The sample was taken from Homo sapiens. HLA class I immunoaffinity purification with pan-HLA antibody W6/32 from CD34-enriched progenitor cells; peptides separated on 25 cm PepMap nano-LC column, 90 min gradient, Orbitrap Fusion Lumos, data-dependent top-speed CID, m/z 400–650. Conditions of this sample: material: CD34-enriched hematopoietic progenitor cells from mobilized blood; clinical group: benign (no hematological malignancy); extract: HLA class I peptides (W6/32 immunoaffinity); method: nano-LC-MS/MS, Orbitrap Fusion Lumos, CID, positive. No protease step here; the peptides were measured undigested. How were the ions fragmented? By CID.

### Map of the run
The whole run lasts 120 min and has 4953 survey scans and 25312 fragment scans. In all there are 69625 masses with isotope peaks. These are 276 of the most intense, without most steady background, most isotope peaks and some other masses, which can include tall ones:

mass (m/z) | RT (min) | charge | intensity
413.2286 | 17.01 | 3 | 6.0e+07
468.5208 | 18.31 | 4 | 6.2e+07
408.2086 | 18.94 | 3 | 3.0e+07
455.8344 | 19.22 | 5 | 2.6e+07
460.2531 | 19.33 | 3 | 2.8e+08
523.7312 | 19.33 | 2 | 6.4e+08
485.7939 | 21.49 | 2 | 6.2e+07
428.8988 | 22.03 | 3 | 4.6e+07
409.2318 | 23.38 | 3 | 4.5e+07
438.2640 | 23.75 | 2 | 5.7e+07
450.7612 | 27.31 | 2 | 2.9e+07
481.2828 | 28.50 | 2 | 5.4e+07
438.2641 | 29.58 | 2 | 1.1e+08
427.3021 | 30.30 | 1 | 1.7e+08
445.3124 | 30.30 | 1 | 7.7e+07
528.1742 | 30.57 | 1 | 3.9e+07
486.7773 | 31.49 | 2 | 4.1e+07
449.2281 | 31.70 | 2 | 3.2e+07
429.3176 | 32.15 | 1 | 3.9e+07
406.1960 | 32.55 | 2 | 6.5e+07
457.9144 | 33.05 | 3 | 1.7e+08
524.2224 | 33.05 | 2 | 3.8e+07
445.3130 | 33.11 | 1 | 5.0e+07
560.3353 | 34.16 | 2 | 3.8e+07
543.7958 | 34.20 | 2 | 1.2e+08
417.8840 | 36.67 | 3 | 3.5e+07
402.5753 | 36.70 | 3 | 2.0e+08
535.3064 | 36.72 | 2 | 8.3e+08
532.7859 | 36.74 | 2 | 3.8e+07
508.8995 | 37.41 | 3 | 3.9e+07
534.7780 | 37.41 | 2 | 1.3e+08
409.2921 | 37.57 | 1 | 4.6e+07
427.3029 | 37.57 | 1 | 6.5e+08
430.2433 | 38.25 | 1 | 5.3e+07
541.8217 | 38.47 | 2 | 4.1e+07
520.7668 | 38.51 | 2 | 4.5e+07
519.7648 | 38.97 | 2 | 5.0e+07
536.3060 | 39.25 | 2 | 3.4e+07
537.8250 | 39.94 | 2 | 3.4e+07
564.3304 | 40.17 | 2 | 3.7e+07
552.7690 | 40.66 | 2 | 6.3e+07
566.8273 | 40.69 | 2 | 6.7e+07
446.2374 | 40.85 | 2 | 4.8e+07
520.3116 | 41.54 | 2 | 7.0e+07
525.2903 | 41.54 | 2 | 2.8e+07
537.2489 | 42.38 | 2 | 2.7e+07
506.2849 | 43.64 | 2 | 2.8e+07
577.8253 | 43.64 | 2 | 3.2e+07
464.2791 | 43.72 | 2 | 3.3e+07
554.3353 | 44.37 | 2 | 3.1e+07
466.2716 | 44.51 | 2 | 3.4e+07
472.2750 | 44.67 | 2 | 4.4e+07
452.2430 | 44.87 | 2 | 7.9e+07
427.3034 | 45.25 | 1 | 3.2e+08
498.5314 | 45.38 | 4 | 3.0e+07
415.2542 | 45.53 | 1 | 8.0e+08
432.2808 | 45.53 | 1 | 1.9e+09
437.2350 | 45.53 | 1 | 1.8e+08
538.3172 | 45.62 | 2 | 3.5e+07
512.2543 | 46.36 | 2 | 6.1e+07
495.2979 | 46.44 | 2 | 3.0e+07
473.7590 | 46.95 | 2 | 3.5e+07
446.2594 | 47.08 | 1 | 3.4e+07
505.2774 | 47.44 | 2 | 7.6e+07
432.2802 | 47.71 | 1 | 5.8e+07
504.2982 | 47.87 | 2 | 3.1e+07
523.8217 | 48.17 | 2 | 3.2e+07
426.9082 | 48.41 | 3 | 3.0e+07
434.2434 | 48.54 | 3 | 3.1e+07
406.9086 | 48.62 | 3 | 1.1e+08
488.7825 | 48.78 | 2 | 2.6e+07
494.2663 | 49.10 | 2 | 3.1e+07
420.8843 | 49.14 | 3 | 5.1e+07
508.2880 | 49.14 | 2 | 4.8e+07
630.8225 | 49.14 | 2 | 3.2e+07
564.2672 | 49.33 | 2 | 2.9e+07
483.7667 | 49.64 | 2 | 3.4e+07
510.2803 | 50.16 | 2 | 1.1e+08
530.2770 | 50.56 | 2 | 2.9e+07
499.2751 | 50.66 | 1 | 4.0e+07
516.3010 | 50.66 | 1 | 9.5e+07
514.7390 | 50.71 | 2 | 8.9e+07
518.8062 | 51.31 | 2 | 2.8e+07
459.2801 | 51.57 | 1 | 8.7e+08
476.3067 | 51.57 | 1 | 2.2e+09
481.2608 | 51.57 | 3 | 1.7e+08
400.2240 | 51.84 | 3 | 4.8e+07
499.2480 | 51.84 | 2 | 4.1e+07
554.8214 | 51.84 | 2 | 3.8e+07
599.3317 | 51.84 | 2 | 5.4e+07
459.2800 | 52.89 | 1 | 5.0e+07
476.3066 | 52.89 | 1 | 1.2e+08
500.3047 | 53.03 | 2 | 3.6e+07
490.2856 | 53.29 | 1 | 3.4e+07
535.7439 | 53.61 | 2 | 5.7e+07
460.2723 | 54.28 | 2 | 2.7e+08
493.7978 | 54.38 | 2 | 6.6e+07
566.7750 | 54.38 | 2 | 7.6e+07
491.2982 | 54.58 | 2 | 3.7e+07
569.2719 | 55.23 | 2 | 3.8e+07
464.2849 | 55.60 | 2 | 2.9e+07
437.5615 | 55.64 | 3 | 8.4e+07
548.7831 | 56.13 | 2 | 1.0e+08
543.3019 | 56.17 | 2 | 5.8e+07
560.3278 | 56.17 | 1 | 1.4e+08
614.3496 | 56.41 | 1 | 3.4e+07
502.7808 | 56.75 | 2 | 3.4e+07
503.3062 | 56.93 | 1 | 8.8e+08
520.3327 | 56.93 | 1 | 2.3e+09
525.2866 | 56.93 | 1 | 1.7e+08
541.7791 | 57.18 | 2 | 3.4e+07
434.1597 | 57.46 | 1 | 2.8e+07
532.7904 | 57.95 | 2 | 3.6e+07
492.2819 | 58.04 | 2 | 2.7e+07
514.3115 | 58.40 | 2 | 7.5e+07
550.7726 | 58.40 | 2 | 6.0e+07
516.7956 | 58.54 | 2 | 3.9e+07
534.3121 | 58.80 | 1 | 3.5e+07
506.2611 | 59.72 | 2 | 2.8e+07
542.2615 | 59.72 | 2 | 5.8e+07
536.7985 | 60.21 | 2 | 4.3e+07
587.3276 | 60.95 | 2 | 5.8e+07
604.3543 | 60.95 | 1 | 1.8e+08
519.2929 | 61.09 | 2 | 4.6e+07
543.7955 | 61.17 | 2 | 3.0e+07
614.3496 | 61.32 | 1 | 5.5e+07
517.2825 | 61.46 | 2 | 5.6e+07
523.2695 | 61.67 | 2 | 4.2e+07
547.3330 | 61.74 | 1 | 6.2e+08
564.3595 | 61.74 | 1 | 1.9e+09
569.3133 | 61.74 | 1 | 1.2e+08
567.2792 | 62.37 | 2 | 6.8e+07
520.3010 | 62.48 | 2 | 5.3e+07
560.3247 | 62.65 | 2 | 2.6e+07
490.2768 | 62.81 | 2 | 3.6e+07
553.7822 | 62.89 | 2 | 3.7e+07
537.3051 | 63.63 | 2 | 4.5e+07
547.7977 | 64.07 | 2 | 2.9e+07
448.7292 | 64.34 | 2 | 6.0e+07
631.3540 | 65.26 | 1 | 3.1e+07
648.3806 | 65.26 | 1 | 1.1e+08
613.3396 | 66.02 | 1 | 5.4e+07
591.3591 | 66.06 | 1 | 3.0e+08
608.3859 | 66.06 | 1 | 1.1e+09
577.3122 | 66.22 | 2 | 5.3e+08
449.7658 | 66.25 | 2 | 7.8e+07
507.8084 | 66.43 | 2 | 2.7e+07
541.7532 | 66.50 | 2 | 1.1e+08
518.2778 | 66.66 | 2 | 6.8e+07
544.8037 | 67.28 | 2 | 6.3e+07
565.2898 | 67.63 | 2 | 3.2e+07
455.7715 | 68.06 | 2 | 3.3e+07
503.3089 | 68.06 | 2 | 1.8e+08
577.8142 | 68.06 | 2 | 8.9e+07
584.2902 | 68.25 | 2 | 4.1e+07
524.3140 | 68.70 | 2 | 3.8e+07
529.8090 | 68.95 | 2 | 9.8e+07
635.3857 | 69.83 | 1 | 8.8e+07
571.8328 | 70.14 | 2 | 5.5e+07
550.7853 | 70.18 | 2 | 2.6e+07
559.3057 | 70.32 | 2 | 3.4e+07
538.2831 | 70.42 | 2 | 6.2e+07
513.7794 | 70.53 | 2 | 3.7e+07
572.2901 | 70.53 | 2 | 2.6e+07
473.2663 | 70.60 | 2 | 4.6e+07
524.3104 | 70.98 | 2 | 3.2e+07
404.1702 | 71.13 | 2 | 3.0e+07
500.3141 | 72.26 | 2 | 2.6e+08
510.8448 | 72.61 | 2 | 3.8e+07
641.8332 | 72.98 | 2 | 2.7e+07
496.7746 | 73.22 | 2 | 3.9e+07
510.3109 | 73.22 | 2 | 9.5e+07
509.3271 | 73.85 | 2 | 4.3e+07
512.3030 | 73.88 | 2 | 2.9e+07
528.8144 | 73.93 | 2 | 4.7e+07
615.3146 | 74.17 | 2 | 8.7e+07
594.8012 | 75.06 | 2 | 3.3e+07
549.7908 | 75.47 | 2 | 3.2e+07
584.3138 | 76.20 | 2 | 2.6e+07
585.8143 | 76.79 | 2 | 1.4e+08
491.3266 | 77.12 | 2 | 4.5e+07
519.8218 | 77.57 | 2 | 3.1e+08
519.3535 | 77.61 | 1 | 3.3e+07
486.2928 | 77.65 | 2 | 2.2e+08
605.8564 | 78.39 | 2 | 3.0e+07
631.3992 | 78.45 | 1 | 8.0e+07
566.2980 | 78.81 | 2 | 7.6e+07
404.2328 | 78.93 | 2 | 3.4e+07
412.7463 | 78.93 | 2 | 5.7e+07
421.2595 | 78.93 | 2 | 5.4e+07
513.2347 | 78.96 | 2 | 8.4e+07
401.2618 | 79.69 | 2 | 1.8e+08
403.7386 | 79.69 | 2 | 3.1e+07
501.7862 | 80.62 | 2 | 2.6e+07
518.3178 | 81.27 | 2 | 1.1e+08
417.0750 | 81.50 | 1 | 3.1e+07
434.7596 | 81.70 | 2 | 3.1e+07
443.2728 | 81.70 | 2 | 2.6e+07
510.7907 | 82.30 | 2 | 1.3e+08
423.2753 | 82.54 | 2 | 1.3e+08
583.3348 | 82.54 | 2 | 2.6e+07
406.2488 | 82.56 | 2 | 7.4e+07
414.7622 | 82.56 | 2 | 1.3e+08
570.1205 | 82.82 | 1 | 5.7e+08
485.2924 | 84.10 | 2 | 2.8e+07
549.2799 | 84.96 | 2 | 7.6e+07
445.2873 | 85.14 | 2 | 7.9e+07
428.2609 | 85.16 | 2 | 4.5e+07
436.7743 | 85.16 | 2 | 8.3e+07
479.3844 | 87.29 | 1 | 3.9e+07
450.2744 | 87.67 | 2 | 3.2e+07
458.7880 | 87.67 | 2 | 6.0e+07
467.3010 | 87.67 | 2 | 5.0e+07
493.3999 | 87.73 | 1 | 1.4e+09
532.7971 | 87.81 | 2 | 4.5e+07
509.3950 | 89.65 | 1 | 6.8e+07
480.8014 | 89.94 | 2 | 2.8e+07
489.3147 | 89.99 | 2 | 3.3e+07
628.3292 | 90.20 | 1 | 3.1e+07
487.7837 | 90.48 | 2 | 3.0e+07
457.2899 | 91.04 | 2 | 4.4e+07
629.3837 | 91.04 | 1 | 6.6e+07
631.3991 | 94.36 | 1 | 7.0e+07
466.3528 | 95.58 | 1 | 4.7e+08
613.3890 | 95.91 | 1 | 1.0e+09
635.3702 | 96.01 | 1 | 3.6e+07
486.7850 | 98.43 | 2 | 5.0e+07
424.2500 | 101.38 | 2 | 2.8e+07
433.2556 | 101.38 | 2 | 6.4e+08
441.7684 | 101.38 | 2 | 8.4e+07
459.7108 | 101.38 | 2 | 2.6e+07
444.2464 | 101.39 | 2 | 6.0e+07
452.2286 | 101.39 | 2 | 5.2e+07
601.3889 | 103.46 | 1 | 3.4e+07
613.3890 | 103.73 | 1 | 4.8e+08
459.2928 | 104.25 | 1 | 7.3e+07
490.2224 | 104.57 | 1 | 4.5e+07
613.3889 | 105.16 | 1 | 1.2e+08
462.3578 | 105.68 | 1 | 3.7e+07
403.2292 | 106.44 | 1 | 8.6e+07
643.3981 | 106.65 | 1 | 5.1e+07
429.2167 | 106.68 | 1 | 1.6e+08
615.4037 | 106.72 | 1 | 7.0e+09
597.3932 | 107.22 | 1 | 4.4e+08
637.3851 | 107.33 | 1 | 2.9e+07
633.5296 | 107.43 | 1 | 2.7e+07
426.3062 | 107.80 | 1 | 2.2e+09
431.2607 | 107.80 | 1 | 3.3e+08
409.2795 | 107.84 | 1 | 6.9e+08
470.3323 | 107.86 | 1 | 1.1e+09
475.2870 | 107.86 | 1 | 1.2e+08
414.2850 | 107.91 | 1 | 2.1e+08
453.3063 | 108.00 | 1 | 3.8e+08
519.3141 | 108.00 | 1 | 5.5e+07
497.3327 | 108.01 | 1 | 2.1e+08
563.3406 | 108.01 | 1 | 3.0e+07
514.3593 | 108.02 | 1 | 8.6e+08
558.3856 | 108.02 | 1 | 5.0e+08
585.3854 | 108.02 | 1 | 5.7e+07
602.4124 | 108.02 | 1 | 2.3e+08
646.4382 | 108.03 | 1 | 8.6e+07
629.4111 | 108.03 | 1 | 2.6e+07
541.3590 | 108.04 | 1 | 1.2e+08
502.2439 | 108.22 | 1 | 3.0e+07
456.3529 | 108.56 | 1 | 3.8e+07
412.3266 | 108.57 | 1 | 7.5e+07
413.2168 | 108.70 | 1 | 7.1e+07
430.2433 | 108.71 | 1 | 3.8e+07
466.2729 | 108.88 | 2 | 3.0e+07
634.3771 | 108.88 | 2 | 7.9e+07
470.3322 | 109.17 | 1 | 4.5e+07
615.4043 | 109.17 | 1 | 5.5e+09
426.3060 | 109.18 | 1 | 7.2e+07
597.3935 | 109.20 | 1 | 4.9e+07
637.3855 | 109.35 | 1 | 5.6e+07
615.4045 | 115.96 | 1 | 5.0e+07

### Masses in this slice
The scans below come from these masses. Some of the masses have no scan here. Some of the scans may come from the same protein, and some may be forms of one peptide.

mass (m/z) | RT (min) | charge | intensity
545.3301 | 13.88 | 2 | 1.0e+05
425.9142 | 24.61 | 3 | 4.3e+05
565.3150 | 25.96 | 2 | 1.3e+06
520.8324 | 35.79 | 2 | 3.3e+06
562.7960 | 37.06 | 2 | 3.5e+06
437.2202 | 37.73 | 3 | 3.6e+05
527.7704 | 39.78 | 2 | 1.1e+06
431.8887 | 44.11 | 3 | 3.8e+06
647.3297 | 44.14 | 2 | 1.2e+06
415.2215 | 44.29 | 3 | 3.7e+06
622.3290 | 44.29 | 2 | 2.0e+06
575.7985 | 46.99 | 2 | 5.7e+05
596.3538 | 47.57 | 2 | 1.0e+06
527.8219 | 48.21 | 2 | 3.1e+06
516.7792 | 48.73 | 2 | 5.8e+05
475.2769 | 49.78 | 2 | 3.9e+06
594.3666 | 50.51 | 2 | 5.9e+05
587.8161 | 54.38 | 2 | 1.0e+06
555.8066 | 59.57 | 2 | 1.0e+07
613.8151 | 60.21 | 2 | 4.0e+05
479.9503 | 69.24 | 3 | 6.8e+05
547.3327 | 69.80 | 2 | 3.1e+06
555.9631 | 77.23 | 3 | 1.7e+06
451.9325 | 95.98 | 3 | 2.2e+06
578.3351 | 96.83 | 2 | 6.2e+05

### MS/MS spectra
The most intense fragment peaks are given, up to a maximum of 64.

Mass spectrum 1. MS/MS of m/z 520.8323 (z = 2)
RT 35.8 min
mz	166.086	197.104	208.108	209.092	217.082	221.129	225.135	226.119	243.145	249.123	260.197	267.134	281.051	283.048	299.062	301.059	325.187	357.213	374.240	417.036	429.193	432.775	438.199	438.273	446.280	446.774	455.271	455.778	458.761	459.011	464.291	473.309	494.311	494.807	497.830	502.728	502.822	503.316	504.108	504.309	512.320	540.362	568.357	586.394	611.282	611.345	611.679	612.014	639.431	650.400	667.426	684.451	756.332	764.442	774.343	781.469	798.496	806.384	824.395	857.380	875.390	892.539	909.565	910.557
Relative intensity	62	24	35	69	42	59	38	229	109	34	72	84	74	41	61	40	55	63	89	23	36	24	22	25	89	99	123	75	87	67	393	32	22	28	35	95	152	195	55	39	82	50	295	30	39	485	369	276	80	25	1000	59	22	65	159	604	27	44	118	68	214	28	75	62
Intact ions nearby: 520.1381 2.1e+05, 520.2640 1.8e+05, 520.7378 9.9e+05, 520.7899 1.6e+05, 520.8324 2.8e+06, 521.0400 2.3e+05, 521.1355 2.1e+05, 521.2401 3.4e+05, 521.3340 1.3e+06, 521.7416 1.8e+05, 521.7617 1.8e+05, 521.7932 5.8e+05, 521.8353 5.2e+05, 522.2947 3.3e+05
Peptide matches:
  GRLQLVNKL: very strong, 99%
Source protein: Centriolin (CNTRL, Q7Z7A1)
Fragment annotation:
  197.104 b_2-NH3
  260.197 y_2
  357.213 y_3-NH3
  374.240 y_3
  446.280 b_8-H2O++
  446.774 b_8-NH3++
  455.271 b_4
  473.309 y_4
  512.320 p-NH3++
  540.362 a_5
  568.357 b_5
  586.394 y_5
  639.431 a_6
  650.400 b_6-NH3
  667.426 b_6
  764.442 b_7-NH3
  781.469 b_7
  892.539 b_8-NH3
  909.565 b_8
Further peaks fit a co-eluting peptide: SETGHVYTF (2+, m/z 520.74): y_1 166.086, b_2 217.082, y_2 267.134, b_6 611.282, b_7 774.343, y_7 824.395, b_8 875.390

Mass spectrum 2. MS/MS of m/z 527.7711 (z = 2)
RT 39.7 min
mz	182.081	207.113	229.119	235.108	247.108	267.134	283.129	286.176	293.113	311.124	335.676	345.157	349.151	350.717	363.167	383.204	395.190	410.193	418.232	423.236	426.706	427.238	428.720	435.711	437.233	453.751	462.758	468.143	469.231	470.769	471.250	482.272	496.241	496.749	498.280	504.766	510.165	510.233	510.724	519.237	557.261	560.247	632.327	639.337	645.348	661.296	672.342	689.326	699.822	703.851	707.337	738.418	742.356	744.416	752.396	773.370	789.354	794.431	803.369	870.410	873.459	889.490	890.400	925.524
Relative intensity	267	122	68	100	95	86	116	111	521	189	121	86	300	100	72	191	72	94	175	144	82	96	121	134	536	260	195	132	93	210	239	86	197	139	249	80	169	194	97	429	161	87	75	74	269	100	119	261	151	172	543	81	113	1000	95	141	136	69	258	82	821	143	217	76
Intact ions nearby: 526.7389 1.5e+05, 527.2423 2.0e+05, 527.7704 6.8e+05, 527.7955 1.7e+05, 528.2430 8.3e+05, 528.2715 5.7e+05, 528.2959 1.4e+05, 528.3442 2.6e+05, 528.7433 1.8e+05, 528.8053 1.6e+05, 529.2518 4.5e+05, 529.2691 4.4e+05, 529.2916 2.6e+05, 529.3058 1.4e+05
Peptide matches:
  GRGQVFVEY: very strong, 98%
Source protein: Serine/threonine-protein kinase Kist (UHMK1, Q8TAS1)
Fragment annotation:
  182.081 y_1
  293.113 y_2-H2O
  311.124 y_2
  410.193 y_3
  428.720 b_8-NH3++
  437.233 b_8++
  498.280 b_5
  557.261 y_4
  645.348 b_6
  744.416 b_7
  873.459 b_8

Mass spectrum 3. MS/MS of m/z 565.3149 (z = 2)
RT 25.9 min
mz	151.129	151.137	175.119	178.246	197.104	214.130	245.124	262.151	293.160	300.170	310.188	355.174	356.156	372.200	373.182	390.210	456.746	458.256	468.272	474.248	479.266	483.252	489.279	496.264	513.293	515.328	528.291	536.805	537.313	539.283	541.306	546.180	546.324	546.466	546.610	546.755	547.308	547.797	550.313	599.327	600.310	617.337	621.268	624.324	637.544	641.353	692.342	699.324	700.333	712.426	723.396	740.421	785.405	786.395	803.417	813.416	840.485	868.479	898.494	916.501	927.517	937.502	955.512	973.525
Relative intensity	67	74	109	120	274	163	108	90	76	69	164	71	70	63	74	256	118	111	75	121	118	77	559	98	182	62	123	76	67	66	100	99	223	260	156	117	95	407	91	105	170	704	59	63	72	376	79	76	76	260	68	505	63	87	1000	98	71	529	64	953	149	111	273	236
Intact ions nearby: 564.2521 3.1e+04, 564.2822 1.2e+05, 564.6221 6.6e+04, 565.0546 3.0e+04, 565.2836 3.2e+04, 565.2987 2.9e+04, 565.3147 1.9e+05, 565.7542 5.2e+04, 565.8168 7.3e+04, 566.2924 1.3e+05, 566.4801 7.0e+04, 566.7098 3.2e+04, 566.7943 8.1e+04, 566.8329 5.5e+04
Peptide matches:
  GRLWQVQSR: very strong, 99%
Source protein: Serine/threonine-protein kinase Kist (UHMK1, Q8TAS1)
Fragment annotation:
  175.119 y_1
  197.104 b_2-NH3
  214.130 b_2
  245.124 y_2-NH3
  262.151 y_2
  300.170 y_5-H2O++
  310.188 b_3-NH3
  372.200 y_3-H2O
  373.182 y_3-NH3
  390.210 y_3
  489.279 y_4
  496.264 b_4-NH3
  513.293 b_4
  528.291 y_8-NH3++
  536.805 y_8++
  599.327 y_5-H2O
  600.310 y_5-NH3
  617.337 y_5
  624.324 b_5-NH3
  641.353 b_5
  712.426 a_6
  723.396 b_6-NH3
  740.421 b_6
  785.405 y_6-H2O
  786.395 y_6-NH3
  803.417 y_6
  840.485 a_7
  868.479 b_7
  898.494 y_7-H2O
  916.501 y_7
  927.517 a_8
  937.502 b_8-H2O
  955.512 b_8

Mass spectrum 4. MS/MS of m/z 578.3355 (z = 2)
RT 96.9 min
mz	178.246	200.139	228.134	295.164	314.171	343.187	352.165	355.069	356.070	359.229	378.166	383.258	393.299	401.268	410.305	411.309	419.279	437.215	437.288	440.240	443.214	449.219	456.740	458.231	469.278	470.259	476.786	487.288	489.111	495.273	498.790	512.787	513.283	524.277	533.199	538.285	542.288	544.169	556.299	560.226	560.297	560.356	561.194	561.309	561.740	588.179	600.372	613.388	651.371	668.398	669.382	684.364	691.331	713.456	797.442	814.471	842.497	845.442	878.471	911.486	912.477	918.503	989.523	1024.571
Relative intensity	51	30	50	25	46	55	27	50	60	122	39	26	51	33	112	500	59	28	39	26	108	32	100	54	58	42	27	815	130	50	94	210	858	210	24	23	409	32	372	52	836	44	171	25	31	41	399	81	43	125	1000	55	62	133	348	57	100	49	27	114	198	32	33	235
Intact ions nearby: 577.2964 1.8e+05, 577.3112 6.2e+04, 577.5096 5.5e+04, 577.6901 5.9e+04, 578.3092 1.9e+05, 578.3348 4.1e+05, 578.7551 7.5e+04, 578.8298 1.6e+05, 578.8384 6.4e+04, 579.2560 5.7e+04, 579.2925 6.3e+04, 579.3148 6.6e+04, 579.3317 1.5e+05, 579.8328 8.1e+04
Peptide matches:
  AEIELLQNLL: very strong, 99%
Source protein: Centriolin (CNTRL, Q7Z7A1)
Fragment annotation:
  200.139 int(NL-CO)
  228.134 int(NL)
  314.171 b_3
  359.229 y_3
  443.214 b_4
  469.278 y_4-H2O
  470.259 y_4-NH3
  487.288 y_4
  538.285 b_5-H2O
  556.299 b_5
  600.372 y_5
  651.371 b_6-H2O
  669.382 b_6
  713.456 y_6
  797.442 b_7
  842.497 y_7
  911.486 b_8
  1024.571 b_9

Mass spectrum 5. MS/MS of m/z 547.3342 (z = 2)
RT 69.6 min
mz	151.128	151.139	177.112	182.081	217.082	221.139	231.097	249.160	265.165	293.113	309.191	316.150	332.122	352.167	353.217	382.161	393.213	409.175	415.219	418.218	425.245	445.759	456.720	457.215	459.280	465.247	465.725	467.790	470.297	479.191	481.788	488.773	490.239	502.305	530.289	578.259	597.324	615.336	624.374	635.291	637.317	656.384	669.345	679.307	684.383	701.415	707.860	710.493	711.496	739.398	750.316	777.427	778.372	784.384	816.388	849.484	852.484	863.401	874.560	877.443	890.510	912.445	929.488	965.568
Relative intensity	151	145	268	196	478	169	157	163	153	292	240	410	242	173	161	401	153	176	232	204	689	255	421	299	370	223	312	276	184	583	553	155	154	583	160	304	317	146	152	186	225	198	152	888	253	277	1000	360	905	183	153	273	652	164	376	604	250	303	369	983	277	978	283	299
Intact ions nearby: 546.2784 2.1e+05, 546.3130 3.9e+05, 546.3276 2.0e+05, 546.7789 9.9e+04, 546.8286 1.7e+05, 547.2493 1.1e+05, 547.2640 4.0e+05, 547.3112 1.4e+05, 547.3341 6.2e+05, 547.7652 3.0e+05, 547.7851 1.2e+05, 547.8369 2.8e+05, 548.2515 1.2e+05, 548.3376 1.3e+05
Peptide matches:
  KLIDLEHLL: strong, 90%
Source protein: E3 ubiquitin-protein ligase RNF168 (RNF168, Q8IYW5)
Fragment annotation:
  425.245 b_7++
  470.297 b_4
  481.788 b_8++
  624.374 y_5
  739.398 y_6
  849.484 b_7
  852.484 y_7
  965.568 y_8

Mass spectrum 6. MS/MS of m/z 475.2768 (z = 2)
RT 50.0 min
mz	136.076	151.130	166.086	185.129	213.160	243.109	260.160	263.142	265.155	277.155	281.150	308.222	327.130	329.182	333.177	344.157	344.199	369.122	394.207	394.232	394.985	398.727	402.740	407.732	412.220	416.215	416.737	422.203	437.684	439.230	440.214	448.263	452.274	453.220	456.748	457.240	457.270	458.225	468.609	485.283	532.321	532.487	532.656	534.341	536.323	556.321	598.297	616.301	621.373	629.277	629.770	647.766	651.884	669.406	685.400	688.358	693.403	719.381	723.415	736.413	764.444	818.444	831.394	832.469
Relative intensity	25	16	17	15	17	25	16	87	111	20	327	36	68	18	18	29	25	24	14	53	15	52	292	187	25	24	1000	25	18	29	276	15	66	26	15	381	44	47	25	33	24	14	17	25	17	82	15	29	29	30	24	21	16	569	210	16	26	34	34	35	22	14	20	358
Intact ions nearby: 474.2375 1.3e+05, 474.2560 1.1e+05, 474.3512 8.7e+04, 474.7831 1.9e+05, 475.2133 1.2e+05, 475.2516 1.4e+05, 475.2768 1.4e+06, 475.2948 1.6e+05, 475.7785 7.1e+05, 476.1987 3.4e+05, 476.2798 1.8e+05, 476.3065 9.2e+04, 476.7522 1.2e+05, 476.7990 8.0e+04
Peptide matches:
  GRTGLALYV: moderate, 65%
  VTQRALYV: very weak, 20%
The fragments do not clearly separate these candidates.
Source protein: Protein-S-isoprenylcysteine O-methyltransferase (ICMT, O60725), if the peptide is right
Fragment annotation, taking the likeliest candidate:
  136.076 immonium Y
  185.129 int(LA)
  277.155 int(LY)
  281.150 y_2
  394.232 y_3
  407.732 b_8-H2O++
  416.737 b_8++
  485.283 b_5
  556.321 b_6
  669.406 b_7
  832.469 b_8

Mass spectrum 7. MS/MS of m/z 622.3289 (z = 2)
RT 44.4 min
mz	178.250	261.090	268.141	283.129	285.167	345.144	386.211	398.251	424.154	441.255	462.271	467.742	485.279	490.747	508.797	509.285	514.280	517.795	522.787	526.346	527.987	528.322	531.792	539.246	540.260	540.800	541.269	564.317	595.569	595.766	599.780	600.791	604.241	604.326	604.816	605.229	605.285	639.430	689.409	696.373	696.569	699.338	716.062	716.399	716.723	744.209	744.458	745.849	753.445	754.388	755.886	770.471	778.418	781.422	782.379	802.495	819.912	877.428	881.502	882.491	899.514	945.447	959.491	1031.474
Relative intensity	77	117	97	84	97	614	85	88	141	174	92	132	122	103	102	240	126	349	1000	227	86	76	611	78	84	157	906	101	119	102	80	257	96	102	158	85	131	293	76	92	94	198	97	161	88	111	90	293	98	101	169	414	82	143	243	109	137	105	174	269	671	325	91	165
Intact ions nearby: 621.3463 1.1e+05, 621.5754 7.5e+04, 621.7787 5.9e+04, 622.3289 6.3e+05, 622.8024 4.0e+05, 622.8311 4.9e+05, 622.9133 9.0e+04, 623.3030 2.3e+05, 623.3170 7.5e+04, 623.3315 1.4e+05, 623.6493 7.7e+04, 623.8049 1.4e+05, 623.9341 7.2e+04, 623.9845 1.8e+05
Peptide matches:
  QRLKIMEYY: very strong, 99%
Source protein: V-type proton ATPase subunit E 1 (ATP6V1E1, P36543) (or a close relative)
Fragment annotation:
  261.090 int(ME)
  268.141 b_2-NH3
  285.167 b_2
  345.144 y_2
  398.251 b_3
  424.154 int(MEY)
  441.255 b_7-H2O++
  522.787 b_8-H2O++
  526.346 b_4
  531.792 b_8++
  605.229 y_4
  639.430 b_5
  753.445 b_6-NH3
  770.471 b_6
  881.502 b_7-H2O
  882.491 b_7-NH3
  899.514 b_7
  959.491 y_7

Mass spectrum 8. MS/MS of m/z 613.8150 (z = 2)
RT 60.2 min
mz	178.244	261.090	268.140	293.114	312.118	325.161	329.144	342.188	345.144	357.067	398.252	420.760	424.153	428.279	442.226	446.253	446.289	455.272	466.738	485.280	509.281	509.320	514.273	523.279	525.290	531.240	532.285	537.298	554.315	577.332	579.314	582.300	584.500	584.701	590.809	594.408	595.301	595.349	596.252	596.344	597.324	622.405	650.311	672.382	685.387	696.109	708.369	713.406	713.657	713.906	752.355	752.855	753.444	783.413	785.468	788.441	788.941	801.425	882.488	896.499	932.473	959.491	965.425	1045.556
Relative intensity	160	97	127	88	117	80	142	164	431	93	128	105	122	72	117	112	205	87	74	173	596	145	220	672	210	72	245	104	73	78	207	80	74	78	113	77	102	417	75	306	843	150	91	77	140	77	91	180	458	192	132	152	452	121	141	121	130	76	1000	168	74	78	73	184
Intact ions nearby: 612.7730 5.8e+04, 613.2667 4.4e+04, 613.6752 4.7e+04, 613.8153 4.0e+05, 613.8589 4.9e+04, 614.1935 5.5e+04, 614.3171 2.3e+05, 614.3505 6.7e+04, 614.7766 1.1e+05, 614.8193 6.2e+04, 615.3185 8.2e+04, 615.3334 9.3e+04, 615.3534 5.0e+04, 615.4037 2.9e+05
Relative to scan 7, this peptide measures about 17.03 Da lighter. The peaks in common include scan 7's y_2 and y_7. Moved by the same mass: that scan's b_2 to 268.140, b_4 to 509.320, b_5 to 622.405, b_6 to 753.444, b_7 to 882.488.
Peptide matches:
  [Gln->pyro-Glu]-QRLKIMEYY: very strong, 99%
Source protein: V-type proton ATPase subunit E 1 (ATP6V1E1, P36543) (or a close relative)
Fragment annotation:
  268.140 b_2
  345.144 y_2
  424.153 int(MEY)
  509.320 b_4
  514.273 b_8-H2O++
  523.279 b_8++
  594.408 a_5
  622.405 b_5
  753.444 b_6
  882.488 b_7
  959.491 y_7
  1045.556 b_8

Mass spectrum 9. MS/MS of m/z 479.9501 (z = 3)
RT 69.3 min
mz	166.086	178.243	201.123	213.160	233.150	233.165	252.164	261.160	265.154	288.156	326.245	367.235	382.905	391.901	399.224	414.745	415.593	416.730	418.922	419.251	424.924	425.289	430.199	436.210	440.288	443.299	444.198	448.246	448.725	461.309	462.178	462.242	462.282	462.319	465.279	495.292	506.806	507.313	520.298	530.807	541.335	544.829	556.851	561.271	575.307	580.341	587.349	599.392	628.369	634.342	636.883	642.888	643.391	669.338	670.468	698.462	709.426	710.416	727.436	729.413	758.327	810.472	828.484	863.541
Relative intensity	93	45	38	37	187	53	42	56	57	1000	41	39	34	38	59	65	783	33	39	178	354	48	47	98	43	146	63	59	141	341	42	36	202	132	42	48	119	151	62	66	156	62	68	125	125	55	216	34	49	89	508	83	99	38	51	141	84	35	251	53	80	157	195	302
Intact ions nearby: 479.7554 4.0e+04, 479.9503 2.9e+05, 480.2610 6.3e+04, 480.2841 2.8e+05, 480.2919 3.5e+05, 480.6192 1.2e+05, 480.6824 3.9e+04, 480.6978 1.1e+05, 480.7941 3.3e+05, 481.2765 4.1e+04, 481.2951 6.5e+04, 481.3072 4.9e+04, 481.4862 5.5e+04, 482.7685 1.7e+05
Peptide matches:
  RRFDPKLFLVF: strong, 90%
Source protein: Nuclear envelope integral membrane protein 1 (NEMP1, O14524)
Fragment annotation:
  166.086 y_1
  265.154 y_2
  288.156 b_4++
  530.807 b_8++
  575.307 b_4
  587.349 b_9++
  599.392 int(PKLFL)
  628.369 b_10-NH3++
  636.883 b_10++
  698.462 int(PKLFLV)
  863.541 y_7
Further peaks fit a co-eluting peptide: VLINTSVTL (2+, m/z 480.29): b_2 213.160, y_2 233.150, b_3 326.245, y_4 419.251, b_4 440.288, y_5 520.298, b_5 541.335, y_6 634.342, b_7 727.436, b_8 828.484

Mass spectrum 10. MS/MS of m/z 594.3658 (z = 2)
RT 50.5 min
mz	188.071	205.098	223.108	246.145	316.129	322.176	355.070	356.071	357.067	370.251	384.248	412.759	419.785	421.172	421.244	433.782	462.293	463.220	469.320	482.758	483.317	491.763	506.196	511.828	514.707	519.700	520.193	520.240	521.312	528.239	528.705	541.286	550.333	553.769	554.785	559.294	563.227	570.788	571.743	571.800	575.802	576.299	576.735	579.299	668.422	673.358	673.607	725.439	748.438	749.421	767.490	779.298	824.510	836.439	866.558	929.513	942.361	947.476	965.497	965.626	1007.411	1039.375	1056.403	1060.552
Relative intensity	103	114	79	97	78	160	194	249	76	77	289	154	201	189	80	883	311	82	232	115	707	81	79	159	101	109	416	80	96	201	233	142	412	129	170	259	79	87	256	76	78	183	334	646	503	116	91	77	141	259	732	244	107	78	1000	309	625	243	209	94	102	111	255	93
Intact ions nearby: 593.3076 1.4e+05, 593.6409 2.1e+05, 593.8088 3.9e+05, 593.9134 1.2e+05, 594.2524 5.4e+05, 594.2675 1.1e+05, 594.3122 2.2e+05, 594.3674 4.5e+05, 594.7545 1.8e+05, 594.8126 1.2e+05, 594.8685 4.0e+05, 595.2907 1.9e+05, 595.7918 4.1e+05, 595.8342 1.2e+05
Peptide matches:
  KRNIGVVVVGF: very strong, 99%
Source protein: Serine palmitoyltransferase 2 (SPTLC2, O15270)
Fragment annotation:
  205.098 y_2-H2O
  223.108 y_2
  322.176 y_3
  384.248 b_7++
  421.244 y_4
  433.782 b_8++
  483.317 b_9++
  511.828 b_10++
  668.422 b_6
  767.490 b_7
  866.558 b_8
  965.626 b_9

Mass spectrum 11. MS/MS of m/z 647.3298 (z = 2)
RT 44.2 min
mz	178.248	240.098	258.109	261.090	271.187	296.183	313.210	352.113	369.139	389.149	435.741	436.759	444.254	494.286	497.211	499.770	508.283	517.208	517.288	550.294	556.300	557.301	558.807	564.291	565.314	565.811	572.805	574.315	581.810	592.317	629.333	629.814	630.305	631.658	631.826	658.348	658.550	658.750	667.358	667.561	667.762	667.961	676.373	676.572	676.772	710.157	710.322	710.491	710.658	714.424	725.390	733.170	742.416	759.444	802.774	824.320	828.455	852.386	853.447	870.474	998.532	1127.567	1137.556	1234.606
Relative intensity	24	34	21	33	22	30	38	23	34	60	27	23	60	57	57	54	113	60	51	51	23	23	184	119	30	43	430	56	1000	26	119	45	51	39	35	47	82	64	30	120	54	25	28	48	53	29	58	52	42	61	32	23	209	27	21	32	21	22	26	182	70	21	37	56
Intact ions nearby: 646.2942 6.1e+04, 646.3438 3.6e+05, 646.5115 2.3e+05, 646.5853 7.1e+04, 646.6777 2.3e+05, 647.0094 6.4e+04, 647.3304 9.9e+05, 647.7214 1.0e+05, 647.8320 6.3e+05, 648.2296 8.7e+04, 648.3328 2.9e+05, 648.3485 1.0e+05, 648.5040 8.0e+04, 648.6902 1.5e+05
Peptide matches:
  RRWFIQQEM: very strong, 99%
Source protein: DNA primase large subunit (PRIM2, P49643)
Fragment annotation:
  261.090 y_2-H2O
  296.183 b_2-NH3
  313.210 b_2
  389.149 y_3-H2O
  435.741 b_6-NH3++
  444.254 b_6++
  499.770 b_7-NH3++
  508.283 b_7++
  517.208 y_4-H2O
  564.291 b_8-NH3++
  572.805 b_8++
  629.333 b_4-NH3
  742.416 b_5-NH3
  759.444 b_5
  870.474 b_6-NH3
  998.532 b_7-NH3
  1127.567 b_8-NH3
  1137.556 y_8

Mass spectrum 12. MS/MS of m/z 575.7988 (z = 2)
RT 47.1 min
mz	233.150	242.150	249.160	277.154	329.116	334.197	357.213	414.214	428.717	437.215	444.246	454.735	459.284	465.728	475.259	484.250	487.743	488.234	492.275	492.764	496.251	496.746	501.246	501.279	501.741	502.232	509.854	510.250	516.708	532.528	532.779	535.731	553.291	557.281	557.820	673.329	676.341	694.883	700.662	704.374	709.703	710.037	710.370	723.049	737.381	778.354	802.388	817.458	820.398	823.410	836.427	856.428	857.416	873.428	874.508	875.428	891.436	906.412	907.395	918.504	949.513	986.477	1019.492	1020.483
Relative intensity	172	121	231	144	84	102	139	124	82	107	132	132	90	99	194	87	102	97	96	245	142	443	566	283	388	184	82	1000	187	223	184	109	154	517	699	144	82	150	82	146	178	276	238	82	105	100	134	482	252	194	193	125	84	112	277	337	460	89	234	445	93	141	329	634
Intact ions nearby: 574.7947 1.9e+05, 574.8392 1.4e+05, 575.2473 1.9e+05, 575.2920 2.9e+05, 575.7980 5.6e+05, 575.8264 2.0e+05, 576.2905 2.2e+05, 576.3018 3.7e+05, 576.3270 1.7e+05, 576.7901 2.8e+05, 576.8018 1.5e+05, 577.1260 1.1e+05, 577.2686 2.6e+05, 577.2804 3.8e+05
Peptide matches:
  IYHTGTFAQI: very strong, 99%
Source protein: Lon protease homolog, mitochondrial (LONP1, P36776)
Fragment annotation:
  242.150 y_2-H2O
  249.160 a_2
  277.154 b_2
  414.214 b_3
  428.717 y_8-H2O++
  437.215 b_8-H2O++
  501.246 b_9-H2O++
  501.741 b_9-NH3++
  510.250 b_9++
  673.329 b_6
  737.381 y_7
  802.388 b_7-H2O
  820.398 b_7
  856.428 y_8-H2O
  857.416 y_8-NH3
  873.428 b_8-H2O
  891.436 b_8
  1019.492 b_9
  1020.483 y_9-NH3

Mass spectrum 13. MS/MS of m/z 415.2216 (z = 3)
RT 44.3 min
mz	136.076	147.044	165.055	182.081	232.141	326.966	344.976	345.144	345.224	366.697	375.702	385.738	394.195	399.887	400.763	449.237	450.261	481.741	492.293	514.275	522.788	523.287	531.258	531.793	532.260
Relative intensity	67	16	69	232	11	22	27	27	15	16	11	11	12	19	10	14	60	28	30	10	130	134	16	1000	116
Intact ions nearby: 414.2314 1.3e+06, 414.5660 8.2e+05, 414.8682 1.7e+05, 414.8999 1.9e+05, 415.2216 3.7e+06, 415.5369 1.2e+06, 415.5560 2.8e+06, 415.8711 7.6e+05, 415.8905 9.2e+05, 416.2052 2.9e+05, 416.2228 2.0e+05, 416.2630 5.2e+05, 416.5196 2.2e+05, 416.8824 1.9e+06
Peptide matches:
  QRLKIMEYY: strong, 90%
Source protein: V-type proton ATPase subunit E 1 (ATP6V1E1, P36543) (or a close relative)
Fragment annotation:
  136.076 immonium Y
  182.081 y_1
  345.144 y_2
  385.738 b_6++
  450.261 b_7++
  522.788 b_8-H2O++
  523.287 b_8-H2O++ isotope
  531.793 b_8++

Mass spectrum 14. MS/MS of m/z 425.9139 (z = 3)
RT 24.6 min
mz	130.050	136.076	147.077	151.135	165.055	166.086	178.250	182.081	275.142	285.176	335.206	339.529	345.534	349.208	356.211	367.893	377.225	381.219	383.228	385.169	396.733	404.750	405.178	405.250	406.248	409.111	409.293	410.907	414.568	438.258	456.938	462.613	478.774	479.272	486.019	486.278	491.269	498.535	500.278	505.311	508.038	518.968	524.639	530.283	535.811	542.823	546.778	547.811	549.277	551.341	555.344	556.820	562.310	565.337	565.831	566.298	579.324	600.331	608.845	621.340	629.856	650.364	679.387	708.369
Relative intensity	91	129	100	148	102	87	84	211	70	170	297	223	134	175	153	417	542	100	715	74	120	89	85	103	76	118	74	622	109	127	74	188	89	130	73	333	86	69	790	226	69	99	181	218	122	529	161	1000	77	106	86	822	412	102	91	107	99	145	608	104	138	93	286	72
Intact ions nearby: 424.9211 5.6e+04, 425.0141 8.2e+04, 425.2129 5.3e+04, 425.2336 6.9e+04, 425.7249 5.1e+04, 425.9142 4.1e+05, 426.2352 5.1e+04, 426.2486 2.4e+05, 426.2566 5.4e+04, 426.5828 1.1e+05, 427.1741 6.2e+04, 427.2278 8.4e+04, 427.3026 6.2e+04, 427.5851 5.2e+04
Peptide matches:
  RRAALERYLQ: strong, 90%
Source protein: Sorting nexin-1 (SNX1, Q13596) (or a close relative)
Fragment annotation:
  130.050 y_1-NH3
  136.076 immonium Y
  147.077 y_1
  349.208 b_6++
  438.258 b_4-NH3
  500.278 b_8-NH3++
  551.341 b_5-NH3
  556.820 b_9-NH3++
  562.310 y_4-NH3
  565.337 b_9++
  579.324 y_4
  708.369 y_5

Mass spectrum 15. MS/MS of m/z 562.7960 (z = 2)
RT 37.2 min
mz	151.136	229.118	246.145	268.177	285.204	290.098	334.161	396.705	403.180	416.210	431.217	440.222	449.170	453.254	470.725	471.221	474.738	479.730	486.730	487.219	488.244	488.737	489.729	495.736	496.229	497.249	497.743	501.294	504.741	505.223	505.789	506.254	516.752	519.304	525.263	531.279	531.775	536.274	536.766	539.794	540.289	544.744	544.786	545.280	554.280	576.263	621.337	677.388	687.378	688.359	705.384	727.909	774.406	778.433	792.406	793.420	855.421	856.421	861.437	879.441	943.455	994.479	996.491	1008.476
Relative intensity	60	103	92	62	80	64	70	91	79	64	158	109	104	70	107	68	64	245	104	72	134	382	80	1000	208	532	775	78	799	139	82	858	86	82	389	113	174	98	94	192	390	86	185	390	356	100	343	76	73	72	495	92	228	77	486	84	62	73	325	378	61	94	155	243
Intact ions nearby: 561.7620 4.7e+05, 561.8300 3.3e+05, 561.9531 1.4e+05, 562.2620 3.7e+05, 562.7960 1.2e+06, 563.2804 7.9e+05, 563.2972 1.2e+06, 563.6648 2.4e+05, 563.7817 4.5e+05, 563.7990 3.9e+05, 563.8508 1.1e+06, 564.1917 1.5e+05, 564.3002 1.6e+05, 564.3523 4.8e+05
Peptide matches:
  KRFSWSSNL: very strong, 99%
Source protein: Zinc finger protein 787 (ZNF787, Q6DD87)
Fragment annotation:
  229.118 y_2-NH3
  246.145 y_2
  268.177 b_2-NH3
  285.204 b_2
  403.180 y_4-NH3
  488.244 b_8-H2O++
  488.737 b_8-NH3++
  497.249 b_8++
  501.294 b_4-H2O
  519.304 b_4
  554.280 p-NH3++
  677.388 a_5
  687.378 b_5-H2O
  688.359 b_5-NH3
  705.384 b_5
  774.406 b_6-H2O
  861.437 b_7-H2O
  879.441 b_7
  996.491 y_8
Further peaks fit a co-eluting peptide: HIADLAGNSEV (2+, m/z 563.28): y_3 334.161, y_5 505.223, y_6 576.263, b_6 621.337, b_8 792.406, b_10 1008.476

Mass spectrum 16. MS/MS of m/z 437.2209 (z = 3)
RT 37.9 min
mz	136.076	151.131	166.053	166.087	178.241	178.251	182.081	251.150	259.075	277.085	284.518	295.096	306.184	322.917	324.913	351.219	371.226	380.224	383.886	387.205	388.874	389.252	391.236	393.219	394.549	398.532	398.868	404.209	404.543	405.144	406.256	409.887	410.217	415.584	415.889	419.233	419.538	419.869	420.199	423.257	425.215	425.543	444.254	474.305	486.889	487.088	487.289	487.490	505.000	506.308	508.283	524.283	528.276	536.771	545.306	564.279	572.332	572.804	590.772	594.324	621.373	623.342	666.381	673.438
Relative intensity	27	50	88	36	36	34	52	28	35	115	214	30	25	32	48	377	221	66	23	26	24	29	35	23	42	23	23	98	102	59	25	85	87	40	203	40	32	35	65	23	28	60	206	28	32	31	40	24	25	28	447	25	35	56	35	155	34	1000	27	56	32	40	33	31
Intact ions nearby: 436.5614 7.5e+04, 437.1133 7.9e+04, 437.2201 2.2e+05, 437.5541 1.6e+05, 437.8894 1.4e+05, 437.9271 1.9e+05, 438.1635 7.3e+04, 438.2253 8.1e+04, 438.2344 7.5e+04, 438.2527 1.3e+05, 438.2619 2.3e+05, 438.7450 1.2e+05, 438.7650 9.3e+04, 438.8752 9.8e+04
Relative to scan 11, the neutral mass is about 16.00 Da heavier. The peaks in common include scan 11's b_6++, b_7++ and b_8++.
Peptide matches:
  RRWFIQQEM[Oxidation]: very strong, 98%
Source protein: DNA primase large subunit (PRIM2, P49643)
Fragment annotation:
  166.053 y_1
  277.085 y_2-H2O
  295.096 y_2
  380.224 b_5++
  405.144 y_3-H2O
  415.889 p-CH4SO+++
  444.254 b_6++
  508.283 b_7++
  572.804 b_8++

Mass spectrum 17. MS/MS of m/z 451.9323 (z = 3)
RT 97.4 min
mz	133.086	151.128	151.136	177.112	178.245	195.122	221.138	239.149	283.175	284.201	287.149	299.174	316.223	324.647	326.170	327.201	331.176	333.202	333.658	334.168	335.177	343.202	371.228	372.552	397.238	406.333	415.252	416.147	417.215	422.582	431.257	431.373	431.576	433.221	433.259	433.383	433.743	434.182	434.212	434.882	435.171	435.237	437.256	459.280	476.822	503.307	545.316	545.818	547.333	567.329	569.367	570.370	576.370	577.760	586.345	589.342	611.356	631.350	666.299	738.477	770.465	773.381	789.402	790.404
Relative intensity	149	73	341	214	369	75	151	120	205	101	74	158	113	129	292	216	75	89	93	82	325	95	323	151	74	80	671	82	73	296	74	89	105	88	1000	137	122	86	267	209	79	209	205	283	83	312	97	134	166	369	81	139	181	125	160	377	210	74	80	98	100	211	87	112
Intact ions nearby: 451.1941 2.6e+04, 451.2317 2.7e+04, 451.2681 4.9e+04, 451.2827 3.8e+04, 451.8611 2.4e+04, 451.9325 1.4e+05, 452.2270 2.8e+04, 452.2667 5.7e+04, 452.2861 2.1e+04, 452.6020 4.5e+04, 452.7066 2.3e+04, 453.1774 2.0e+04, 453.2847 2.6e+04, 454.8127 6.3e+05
Peptide matches: not identified

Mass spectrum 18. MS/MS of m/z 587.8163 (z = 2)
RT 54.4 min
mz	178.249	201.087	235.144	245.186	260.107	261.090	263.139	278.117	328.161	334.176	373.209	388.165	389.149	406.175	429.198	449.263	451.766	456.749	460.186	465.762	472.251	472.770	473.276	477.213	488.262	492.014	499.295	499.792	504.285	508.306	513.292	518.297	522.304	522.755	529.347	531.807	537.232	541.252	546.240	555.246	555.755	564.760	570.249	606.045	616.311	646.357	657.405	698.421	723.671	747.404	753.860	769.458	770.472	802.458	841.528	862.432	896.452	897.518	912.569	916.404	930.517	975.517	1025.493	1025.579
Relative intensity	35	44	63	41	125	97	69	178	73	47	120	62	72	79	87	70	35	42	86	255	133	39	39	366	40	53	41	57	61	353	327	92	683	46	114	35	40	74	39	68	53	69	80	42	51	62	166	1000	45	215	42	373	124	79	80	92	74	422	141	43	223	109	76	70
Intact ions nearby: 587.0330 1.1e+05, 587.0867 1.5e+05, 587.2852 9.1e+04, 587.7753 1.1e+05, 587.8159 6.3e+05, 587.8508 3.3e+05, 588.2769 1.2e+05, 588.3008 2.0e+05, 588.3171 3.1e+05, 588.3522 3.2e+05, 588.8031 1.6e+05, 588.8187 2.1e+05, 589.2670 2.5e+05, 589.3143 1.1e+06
Peptide matches:
  SRLDLIAQQM: very strong, 99%
Source protein: V-type proton ATPase subunit E 1 (ATP6V1E1, P36543)
Fragment annotation:
  260.107 y_2-H2O
  261.090 y_2-NH3
  278.117 y_2
  328.161 int(AQQ)
  388.165 y_3-H2O
  389.149 y_3-NH3
  406.175 y_3
  449.263 b_8++
  460.186 y_4-NH3
  472.251 b_4
  477.213 y_4
  504.285 b_9-H2O++
  513.292 b_9++
  698.421 b_6
  769.458 b_7
  897.518 b_8
  1025.579 b_9

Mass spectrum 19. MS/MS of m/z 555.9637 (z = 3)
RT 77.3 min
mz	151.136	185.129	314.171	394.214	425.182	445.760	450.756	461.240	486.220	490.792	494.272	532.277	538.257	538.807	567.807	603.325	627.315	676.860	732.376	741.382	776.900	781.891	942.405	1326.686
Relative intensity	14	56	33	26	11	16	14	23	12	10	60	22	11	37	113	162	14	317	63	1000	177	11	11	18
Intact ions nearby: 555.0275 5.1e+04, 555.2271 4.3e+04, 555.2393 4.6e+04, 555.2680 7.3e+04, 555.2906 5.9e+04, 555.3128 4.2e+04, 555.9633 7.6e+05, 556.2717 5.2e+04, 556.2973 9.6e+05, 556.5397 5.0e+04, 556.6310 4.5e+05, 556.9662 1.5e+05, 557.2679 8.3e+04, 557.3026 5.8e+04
Peptide matches:
  LAEFAFSLYRQLAH: very strong, 99%
Source protein: Alpha-1-antitrypsin (SERPINA1, P01009)
Fragment annotation:
  185.129 b_2
  314.171 b_3
  394.214 y_6++
  450.756 y_7++
  461.240 b_4
  494.272 y_8++
  532.277 b_5
  567.807 y_9++
  603.325 y_10++
  676.860 y_11++
  732.376 y_12-H2O++
  741.382 y_12++
  776.900 y_13++
  1326.686 b_11

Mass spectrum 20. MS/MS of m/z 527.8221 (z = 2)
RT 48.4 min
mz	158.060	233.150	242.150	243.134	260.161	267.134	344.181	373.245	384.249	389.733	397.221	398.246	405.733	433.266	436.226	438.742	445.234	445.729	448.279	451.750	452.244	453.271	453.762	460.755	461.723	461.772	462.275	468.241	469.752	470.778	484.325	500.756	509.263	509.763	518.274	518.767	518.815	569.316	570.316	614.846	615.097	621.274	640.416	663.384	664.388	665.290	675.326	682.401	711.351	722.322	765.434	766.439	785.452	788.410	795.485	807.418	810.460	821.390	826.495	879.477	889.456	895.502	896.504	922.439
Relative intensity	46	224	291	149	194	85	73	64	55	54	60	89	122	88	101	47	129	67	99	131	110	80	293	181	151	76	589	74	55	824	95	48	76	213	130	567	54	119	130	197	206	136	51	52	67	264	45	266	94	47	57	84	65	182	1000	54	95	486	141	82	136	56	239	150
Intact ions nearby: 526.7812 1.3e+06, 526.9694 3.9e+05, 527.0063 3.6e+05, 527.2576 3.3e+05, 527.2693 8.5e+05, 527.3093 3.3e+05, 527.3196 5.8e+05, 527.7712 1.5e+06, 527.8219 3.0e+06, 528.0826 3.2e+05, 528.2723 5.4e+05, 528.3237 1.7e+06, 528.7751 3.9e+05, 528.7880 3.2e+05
Peptide matches:
  IRNGQLIQL: very strong, 99%
Source protein: Plasma membrane calcium-transporting ATPase 4 (ATP2B4, P23634)
Fragment annotation:
  242.150 y_2-H2O
  243.134 y_2-NH3
  260.161 y_2
  373.245 y_3
  389.733 b_7-NH3++
  398.246 b_7++
  453.271 b_8-H2O++
  453.762 b_8-NH3++
  462.275 b_8++
  518.815 p-H2O++
  569.316 b_5
  664.388 b_6-H2O
  682.401 b_6
  785.452 y_7
  795.485 b_7

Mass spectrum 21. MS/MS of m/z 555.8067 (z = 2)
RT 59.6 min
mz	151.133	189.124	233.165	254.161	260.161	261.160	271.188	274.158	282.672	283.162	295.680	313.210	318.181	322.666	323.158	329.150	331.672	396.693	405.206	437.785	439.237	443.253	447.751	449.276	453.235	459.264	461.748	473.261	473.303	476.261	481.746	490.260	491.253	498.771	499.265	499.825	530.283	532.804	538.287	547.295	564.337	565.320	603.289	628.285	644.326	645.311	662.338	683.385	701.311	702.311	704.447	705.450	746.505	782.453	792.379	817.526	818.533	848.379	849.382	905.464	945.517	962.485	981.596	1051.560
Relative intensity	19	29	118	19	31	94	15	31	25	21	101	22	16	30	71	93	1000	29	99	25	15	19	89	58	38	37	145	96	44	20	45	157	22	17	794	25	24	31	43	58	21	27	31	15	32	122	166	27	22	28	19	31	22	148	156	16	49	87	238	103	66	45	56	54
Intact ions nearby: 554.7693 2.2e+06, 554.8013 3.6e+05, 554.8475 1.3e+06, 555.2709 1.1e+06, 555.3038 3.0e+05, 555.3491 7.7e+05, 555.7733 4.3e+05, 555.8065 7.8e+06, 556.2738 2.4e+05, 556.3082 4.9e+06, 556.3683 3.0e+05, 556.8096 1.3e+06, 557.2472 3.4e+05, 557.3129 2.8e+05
Peptide matches:
  RRFSDFLGL: very strong, 99%
Source protein: Sorting nexin-1 (SNX1, Q13596) (or a close relative)
Fragment annotation:
  189.124 y_2
  233.165 int(FL-CO)
  261.160 int(FL)
  274.158 b_4++
  313.210 b_2
  318.181 int(FLG)
  322.666 b_5-H2O++
  323.158 b_5-NH3++
  331.672 b_5++
  396.693 b_6-NH3++
  405.206 b_6++
  443.253 b_3-NH3
  449.276 y_4
  453.235 b_7-NH3++
  461.748 b_7++
  481.746 b_8-NH3++
  490.260 b_8++
  530.283 b_4-NH3
  547.295 p-NH3++
  644.326 b_5-H2O
  645.311 b_5-NH3
  662.338 b_5
  792.379 b_6-NH3
  905.464 b_7-NH3
  962.485 b_8-NH3

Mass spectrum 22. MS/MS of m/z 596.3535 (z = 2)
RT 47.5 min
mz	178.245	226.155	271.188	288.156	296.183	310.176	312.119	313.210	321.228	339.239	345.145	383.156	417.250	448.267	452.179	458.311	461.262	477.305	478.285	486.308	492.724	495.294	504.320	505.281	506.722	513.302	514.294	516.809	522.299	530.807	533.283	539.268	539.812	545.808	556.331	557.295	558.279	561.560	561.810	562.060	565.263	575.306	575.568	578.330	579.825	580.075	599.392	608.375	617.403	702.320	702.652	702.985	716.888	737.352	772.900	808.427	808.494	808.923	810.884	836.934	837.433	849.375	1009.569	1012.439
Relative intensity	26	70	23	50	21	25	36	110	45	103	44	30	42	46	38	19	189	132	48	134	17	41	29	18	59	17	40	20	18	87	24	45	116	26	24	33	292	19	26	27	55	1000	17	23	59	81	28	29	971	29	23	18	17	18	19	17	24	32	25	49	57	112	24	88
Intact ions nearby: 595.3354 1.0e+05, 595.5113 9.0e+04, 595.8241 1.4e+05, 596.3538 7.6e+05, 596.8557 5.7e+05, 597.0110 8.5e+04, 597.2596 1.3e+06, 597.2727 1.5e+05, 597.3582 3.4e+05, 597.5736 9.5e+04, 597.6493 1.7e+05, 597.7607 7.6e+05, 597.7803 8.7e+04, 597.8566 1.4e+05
Against scan 9, this peptide measures about 246.14 Da lighter. The peaks in common include scan 9's b_4, b_4++ and b_8++. Moved by the same mass: that scan's y_7 to 617.403 (y_5 here).
Peptide matches:
  RRFDPKLFL: strong, 90%
Source protein: Nuclear envelope integral membrane protein 1 (NEMP1, O14524)
Fragment annotation:
  226.155 int(PK)
  288.156 b_4++
  296.183 b_2-NH3
  313.210 b_2
  339.239 int(PKL)
  448.267 b_7-H2O++
  486.308 int(PKLF)
  522.299 b_8-NH3++
  530.807 b_8++
  557.295 b_4-H2O
  558.279 b_4-NH3
  575.306 b_4
  617.403 y_5

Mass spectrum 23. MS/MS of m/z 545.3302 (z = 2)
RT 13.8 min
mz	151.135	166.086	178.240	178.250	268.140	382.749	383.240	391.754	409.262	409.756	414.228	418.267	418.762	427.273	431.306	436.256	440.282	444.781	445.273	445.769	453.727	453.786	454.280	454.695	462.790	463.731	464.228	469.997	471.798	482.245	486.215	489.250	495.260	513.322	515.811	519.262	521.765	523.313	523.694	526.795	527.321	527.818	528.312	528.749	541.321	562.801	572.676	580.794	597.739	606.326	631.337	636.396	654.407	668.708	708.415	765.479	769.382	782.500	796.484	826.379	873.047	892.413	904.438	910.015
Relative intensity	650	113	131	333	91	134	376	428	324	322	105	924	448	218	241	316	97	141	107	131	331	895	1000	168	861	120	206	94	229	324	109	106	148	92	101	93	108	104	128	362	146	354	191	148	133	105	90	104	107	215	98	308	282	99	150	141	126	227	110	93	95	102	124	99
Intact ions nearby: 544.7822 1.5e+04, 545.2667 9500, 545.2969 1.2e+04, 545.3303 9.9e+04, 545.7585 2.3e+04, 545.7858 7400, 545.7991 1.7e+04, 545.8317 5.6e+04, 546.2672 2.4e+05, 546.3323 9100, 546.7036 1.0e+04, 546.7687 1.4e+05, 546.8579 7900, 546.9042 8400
Peptide matches:
  QRQKIKAAF: very strong, 99%
Source protein: Annexin A7 (ANXA7, P20073)
Fragment annotation:
  166.086 y_1
  268.140 b_2-NH3
  382.749 b_6-H2O++
  383.240 b_6-NH3++
  391.754 b_6++
  418.267 b_7-H2O++
  418.762 b_7-NH3++
  427.273 b_7++
  436.256 y_4
  453.786 b_8-H2O++
  454.280 b_8-NH3++
  462.790 b_8++
  513.322 a_4
  523.313 b_4-H2O
  541.321 b_4
  636.396 b_5-H2O
  654.407 b_5
  765.479 b_6-NH3
  782.500 b_6

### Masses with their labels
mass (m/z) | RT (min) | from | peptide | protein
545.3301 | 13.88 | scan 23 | QRQKIKAAF | ANXA7
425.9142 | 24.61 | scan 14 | RRAALERYLQ | SNX1 (or a close relative)
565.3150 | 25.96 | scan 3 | GRLWQVQSR | UHMK1
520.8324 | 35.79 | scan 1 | GRLQLVNKL | CNTRL
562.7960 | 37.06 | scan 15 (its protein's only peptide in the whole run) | KRFSWSSNL | ZNF787 (rests on one peptide)
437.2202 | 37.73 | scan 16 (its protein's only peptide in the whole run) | RRWFIQQEM[Oxidation] | PRIM2 (rests on one peptide)
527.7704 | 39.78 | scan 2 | GRGQVFVEY | UHMK1
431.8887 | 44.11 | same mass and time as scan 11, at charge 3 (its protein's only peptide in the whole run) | RRWFIQQEM | PRIM2 (rests on one peptide)
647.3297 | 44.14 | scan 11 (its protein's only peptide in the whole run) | RRWFIQQEM | PRIM2 (rests on one peptide)
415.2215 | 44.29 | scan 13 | QRLKIMEYY | ATP6V1E1 (or a close relative)
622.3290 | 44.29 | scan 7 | QRLKIMEYY | ATP6V1E1 (or a close relative)
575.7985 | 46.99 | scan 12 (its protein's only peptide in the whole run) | IYHTGTFAQI | LONP1 (rests on one peptide)
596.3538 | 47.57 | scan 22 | RRFDPKLFL | NEMP1
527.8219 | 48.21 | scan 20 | IRNGQLIQL | ATP2B4
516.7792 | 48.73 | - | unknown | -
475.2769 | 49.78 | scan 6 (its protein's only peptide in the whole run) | GRTGLALYV (uncertain) | ICMT, if the peptide is right (rests on one peptide)
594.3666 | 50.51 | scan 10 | KRNIGVVVVGF | SPTLC2
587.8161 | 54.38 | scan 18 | SRLDLIAQQM | ATP6V1E1
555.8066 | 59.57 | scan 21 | RRFSDFLGL | SNX1 (or a close relative)
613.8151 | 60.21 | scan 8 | [Gln->pyro-Glu]-QRLKIMEYY | ATP6V1E1 (or a close relative)
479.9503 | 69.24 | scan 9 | RRFDPKLFLVF | NEMP1
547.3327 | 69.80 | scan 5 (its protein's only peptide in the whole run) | KLIDLEHLL | RNF168 (rests on one peptide)
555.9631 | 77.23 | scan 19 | LAEFAFSLYRQLAH | SERPINA1
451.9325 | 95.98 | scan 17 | unknown | -
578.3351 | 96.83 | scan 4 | AEIELLQNLL | CNTRL

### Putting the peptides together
- Scans 1 and 4: 2 peptides of Centriolin (CNTRL, Q7Z7A1). These scans cover residues 500-508 and 1041-1050 of its 2325 residues.
- Scans 2 and 3: 2 peptides of Serine/threonine-protein kinase Kist (UHMK1, Q8TAS1). These scans cover residues 20-28 and 368-376 of its 419 residues.
- Scans 7, 8, 13 and 18: 2 peptides of V-type proton ATPase subunit E 1 (ATP6V1E1, P36543). These scans cover residues 49-57 and 198-207 of its 226 residues. 1 of the peptides could also come from a close relative.
- Scans 9 and 22: 2 peptides of Nuclear envelope integral membrane protein 1 (NEMP1, O14524). These scans cover residues 157-167 of its 444 residues.
- Scans 14 and 21: 2 peptides of Sorting nexin-1 (SNX1, Q13596). These scans cover residues 185-193 and 238-247 of its 522 residues. Each could also come from a close relative.